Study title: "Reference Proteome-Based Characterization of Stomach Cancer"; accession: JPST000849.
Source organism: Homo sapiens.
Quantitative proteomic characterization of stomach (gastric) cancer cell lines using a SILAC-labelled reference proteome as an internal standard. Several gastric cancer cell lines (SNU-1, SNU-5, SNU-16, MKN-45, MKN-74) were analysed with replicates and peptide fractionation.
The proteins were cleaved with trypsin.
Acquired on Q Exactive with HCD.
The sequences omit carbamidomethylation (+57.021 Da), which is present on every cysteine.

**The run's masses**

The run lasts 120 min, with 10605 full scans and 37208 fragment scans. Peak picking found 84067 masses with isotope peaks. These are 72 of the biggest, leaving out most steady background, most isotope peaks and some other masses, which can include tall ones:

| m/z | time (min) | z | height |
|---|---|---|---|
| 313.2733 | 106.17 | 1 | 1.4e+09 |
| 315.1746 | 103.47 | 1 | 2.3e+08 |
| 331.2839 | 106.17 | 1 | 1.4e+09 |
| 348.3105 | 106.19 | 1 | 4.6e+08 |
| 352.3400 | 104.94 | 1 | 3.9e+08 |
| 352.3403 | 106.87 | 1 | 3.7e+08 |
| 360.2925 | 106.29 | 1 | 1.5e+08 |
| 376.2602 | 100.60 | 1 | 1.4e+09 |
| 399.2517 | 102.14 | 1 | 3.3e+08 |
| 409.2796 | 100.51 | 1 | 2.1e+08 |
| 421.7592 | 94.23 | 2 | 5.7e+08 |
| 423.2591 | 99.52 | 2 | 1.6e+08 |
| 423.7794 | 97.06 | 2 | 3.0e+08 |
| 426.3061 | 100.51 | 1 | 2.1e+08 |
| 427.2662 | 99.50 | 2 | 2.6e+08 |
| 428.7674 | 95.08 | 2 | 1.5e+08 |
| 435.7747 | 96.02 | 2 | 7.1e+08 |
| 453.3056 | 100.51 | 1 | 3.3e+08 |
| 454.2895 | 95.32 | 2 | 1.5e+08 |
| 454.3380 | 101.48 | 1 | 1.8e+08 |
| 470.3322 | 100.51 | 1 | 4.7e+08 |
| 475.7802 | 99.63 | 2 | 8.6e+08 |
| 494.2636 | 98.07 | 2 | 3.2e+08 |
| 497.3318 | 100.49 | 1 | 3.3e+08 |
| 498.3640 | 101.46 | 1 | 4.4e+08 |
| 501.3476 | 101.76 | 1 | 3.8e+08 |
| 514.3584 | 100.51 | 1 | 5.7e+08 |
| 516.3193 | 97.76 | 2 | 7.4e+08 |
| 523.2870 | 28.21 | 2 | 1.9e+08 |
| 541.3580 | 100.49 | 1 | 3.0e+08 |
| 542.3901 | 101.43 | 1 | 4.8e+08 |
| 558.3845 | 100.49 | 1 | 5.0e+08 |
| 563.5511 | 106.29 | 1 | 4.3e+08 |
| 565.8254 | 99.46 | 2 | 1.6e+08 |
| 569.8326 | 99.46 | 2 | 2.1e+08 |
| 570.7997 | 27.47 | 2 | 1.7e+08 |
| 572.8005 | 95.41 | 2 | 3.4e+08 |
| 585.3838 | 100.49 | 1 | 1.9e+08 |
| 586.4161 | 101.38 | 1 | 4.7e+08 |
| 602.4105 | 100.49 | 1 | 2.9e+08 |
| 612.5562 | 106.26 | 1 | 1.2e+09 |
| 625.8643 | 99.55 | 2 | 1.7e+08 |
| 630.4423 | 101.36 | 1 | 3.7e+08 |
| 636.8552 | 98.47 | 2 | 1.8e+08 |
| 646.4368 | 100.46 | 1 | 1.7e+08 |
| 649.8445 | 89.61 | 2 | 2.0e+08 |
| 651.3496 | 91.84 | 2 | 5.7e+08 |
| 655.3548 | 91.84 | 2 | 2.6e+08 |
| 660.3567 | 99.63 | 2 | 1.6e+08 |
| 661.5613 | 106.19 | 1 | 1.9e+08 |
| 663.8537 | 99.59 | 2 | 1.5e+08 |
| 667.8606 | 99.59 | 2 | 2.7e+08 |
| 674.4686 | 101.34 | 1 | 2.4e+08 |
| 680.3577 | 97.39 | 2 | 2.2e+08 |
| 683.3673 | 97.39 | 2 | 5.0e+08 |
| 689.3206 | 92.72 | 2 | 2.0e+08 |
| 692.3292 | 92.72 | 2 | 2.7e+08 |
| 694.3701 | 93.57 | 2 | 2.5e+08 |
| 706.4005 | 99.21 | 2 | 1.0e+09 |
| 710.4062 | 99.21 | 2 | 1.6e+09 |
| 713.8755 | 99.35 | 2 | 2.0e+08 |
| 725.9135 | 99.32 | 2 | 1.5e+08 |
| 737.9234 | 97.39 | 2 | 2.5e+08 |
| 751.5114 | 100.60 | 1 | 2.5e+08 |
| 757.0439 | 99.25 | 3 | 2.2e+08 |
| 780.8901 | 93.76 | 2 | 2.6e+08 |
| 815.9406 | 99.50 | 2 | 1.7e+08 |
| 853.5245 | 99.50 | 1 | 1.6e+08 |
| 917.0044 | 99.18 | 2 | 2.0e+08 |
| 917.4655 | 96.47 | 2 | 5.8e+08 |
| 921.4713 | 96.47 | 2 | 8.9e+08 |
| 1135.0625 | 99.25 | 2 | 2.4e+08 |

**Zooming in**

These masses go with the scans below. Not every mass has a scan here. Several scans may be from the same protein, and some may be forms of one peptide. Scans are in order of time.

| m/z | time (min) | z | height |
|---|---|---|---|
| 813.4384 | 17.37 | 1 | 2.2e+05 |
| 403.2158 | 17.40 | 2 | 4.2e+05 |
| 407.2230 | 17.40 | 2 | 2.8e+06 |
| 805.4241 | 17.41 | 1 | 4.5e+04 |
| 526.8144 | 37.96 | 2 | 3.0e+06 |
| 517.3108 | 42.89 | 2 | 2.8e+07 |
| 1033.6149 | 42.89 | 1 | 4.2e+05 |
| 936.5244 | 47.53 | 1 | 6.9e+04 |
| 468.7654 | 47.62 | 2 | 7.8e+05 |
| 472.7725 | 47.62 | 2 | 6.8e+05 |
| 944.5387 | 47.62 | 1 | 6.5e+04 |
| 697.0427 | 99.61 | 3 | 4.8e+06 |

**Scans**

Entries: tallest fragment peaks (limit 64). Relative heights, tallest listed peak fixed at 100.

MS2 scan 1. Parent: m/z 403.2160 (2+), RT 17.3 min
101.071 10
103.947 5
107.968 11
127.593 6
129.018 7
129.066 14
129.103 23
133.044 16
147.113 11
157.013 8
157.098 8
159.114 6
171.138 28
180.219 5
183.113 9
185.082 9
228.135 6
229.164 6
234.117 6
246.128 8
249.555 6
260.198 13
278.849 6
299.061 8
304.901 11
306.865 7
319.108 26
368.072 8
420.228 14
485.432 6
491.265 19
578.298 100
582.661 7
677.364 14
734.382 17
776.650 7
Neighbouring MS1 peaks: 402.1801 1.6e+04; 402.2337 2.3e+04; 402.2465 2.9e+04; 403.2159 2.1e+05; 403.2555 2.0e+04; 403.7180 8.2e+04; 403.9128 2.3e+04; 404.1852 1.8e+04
ID: AGVSACIK
Confidence: 99%
Peak assignments: a2 at 101.071 | b2 at 129.066 | y1-H2O at 129.103 | imm C(cam) at 133.044 | y1 at 147.113 | int. GV at 157.098 | b3 at 228.135 | y2 at 260.198 | int. SAC at 319.108 | y3 at 420.228 | y4 at 491.265 | y5 at 578.298 | y6 at 677.364 | y7 at 734.382

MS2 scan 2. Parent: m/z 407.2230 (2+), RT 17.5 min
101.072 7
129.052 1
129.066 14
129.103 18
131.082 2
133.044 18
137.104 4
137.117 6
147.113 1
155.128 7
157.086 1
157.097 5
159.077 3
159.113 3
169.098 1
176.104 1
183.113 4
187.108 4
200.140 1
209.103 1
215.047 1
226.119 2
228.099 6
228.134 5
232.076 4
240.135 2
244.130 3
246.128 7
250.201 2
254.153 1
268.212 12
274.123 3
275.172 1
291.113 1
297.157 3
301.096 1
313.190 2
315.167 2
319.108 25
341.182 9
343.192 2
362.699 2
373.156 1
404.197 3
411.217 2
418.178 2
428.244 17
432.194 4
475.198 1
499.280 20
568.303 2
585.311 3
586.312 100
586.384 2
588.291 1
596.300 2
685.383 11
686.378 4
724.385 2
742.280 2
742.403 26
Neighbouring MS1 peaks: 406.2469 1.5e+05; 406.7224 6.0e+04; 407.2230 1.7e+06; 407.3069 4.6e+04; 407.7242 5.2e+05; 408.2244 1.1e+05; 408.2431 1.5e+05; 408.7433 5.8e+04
Compared with scan 1, the neutral mass is about 8.01 Da heavier. Recurring here: that scan's b2 and b3. Shifted by that mass: that scan's y1 to 155.128, y2 to 268.212, y3 to 428.244, y4 to 499.280, y5 to 586.312.
ID: AGVSACIK[+8.0142]
Confidence: 99%
Peak assignments: a2 at 101.072 | b2 at 129.066 | int. GV-CO at 129.103 | int. SA-CO at 131.082 | imm C(cam) at 133.044 | y1-H2O at 137.117 | y1 at 155.128 | int. GV at 157.097 | int. SA at 159.077 | int. VS-CO at 159.113 | int. VS-H2O at 169.098 | int. VS at 187.108 | a3 at 200.140 | int. GVS-H2O at 226.119 | b3 at 228.134 | int. AC at 232.076 | int. GVS at 244.130 | int. CI-CO at 246.128 | y2-H2O at 250.201 | y2 at 268.212 | int. CI at 274.123 | b4-H2O at 297.157 | int. SAC-H2O at 301.096 | b4 at 315.167 | int. SAC at 319.108 | y6^2 at 343.192 | y7-H2O^2 at 362.699 | y3-NH3 at 411.217 | int. VSAC at 418.178 | y3 at 428.244 | int. SACI at 432.194 | y4 at 499.280 | y5-H2O at 568.303 | y5 at 586.312 | y6 at 685.383 | y7-H2O at 724.385 | y7 at 742.403

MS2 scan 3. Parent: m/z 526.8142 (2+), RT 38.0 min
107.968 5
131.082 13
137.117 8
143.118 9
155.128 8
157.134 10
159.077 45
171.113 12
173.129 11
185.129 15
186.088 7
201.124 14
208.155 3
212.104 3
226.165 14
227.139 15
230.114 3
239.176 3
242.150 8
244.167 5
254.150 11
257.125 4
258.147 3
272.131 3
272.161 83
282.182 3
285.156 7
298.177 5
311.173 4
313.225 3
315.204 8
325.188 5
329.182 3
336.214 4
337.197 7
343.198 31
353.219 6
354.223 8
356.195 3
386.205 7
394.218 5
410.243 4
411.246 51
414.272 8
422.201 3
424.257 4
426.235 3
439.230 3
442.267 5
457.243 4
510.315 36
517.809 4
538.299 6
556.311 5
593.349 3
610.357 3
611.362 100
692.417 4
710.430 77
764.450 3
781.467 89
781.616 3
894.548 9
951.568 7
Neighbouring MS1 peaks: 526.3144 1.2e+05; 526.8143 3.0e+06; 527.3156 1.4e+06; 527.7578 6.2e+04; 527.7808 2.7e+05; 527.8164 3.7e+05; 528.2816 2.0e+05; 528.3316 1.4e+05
ID: TGLAVTVGQAK[+8.0142]
Confidence: 99%
Peak assignments: a2 at 131.082 | y1-H2O at 137.117 | int. GL-CO at 143.118 | y1 at 155.128 | int. LA-CO at 157.134 | b2 at 159.077 | int. GL at 171.113 | int. VT-CO at 173.129 | int. LA at 185.129 | int. GQ at 186.088 | int. VT at 201.124 | y2-H2O at 208.155 | y2 at 226.165 | int. GLA at 242.150 | a3 at 244.167 | b3-H2O at 254.150 | int. GQA at 257.125 | int. TVG at 258.147 | b3 at 272.161 | int. VGQ at 285.156 | a4 at 315.204 | b4-H2O at 325.188 | y3-H2O at 336.214 | y3-NH3 at 337.197 | b4 at 343.198 | y3 at 354.223 | int. VGQA at 356.195 | int. TVGQ at 386.205 | y4-NH3 at 394.218 | y4 at 411.246 | a5 at 414.272 | b5-H2O at 424.257 | b5 at 442.267 | y5 at 510.315 | p-H2O^2 at 517.809 | y6-H2O at 593.349 | y6 at 611.362 | y7-H2O at 692.417 | y7 at 710.430 | y8 at 781.467 | y9 at 894.548 | y10 at 951.568

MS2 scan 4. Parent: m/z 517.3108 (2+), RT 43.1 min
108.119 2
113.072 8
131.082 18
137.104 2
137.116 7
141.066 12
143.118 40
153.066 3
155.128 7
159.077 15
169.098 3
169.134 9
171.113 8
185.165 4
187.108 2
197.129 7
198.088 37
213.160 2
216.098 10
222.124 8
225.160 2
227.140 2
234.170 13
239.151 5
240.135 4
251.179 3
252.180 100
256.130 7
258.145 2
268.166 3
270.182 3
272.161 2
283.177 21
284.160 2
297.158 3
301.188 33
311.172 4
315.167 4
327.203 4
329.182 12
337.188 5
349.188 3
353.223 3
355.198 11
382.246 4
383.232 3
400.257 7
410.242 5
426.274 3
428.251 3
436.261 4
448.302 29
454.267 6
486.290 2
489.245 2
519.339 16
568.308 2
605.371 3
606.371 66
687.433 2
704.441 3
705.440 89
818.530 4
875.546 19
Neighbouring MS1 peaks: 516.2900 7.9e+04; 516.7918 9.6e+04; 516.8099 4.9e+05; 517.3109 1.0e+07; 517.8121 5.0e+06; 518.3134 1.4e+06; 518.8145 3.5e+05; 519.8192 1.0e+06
ID: GTGIVSAPVPK[+8.0142]
Confidence: 99%
Peak assignments: a2 at 131.082 | y1-H2O at 137.116 | b2-H2O at 141.066 | int. GI-CO at 143.118 | y1 at 155.128 | b2 at 159.077 | int. AP at 169.098 | int. PV-CO at 169.134 | int. GI at 171.113 | int. IV-CO at 185.165 | int. VS at 187.108 | int. PV at 197.129 | b3-H2O at 198.088 | int. IV at 213.160 | b3 at 216.098 | y2-H2O at 234.170 | int. VSA-H2O at 240.135 | y2 at 252.180 | int. SAP at 256.130 | int. VSA at 258.145 | int. APV at 268.166 | int. GIV at 270.182 | int. TGI at 272.161 | a4 at 301.188 | b4-H2O at 311.172 | b4 at 329.182 | y7^2 at 353.223 | int. VSAP at 355.198 | a5 at 400.257 | b5-H2O at 410.242 | b5 at 428.251 | y4 at 448.302 | y5 at 519.339 | b7-H2O at 568.308 | y6 at 606.371 | y7-H2O at 687.433 | y7 at 705.440 | y8 at 818.530 | y9 at 875.546

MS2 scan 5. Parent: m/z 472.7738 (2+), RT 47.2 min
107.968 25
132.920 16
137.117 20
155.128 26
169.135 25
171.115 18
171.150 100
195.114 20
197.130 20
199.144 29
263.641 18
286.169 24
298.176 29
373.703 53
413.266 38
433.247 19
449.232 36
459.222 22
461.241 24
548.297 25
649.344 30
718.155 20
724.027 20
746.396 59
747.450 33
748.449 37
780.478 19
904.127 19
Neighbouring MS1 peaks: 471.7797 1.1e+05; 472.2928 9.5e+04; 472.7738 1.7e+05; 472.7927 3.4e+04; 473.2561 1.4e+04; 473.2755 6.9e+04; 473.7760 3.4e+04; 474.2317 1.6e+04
ID: VVPTVYMK[+8.0142]
Confidence: 99%
Peak assignments: y1-H2O at 137.117 | y1 at 155.128 | int. VP-CO at 169.135 | a2 at 171.150 | int. VP at 197.130 | b2 at 199.144 | y2 at 286.169 | int. VPT at 298.176 | y6^2 at 373.703 | y3 at 449.232 | int. PTVY at 461.241 | y4 at 548.297 | y5 at 649.344 | y6 at 746.396

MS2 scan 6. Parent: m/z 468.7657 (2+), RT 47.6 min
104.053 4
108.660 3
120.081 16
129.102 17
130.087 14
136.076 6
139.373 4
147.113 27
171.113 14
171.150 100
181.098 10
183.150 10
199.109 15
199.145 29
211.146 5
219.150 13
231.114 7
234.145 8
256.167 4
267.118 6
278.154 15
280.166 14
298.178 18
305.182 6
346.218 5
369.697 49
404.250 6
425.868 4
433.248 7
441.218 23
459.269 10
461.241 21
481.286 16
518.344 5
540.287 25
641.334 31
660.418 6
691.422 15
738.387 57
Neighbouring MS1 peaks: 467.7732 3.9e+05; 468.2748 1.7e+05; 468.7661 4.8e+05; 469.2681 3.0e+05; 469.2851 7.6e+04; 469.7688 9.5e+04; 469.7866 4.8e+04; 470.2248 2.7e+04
Relative to scan 5, this peptide measures about 8.02 Da lighter. The peaks in common include scan 5's b2. Moved by the same mass: that scan's y1 to 147.113, y2 to 278.154, y3 to 441.218, y4 to 540.287, y5 to 641.334.
ID: VVPTVYMK
Confidence: 99%
Peak assignments: imm M at 104.053 | y1-H2O at 129.102 | y1-NH3 at 130.087 | imm Y at 136.076 | y1 at 147.113 | int. PT-CO at 171.113 | a2 at 171.150 | int. PT-H2O at 181.098 | int. PT at 199.109 | b2 at 199.145 | y2 at 278.154 | int. VPT-H2O at 280.166 | int. VPT at 298.178 | y6^2 at 369.697 | y3 at 441.218 | int. PTVY at 461.241 | y4 at 540.287 | y5 at 641.334 | y6 at 738.387

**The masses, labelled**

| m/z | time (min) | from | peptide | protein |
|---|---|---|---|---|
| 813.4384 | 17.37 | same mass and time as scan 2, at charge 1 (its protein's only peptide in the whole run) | AGVSACIK[+8.0142] | TSPAN8 (rests on one peptide) |
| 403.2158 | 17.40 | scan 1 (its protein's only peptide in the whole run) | AGVSACIK | TSPAN8 (rests on one peptide) |
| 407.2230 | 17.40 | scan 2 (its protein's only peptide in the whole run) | AGVSACIK[+8.0142] | TSPAN8 (rests on one peptide) |
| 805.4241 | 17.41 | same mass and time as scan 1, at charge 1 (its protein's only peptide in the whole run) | AGVSACIK | TSPAN8 (rests on one peptide) |
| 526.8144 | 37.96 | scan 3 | TGLAVTVGQAK[+8.0142] | TCOF1 |
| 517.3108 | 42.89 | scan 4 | GTGIVSAPVPK[+8.0142] | RPS2 |
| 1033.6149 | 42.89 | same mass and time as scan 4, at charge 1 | GTGIVSAPVPK[+8.0142] | RPS2 |
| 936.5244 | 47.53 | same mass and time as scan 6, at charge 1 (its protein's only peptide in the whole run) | VVPTVYMK | ERGIC3 (rests on one peptide) |
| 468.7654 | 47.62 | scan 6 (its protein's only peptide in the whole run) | VVPTVYMK | ERGIC3 (rests on one peptide) |
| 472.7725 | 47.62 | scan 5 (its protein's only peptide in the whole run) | VVPTVYMK[+8.0142] | ERGIC3 (rests on one peptide) |
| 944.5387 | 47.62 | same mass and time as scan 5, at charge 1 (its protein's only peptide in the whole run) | VVPTVYMK[+8.0142] | ERGIC3 (rests on one peptide) |
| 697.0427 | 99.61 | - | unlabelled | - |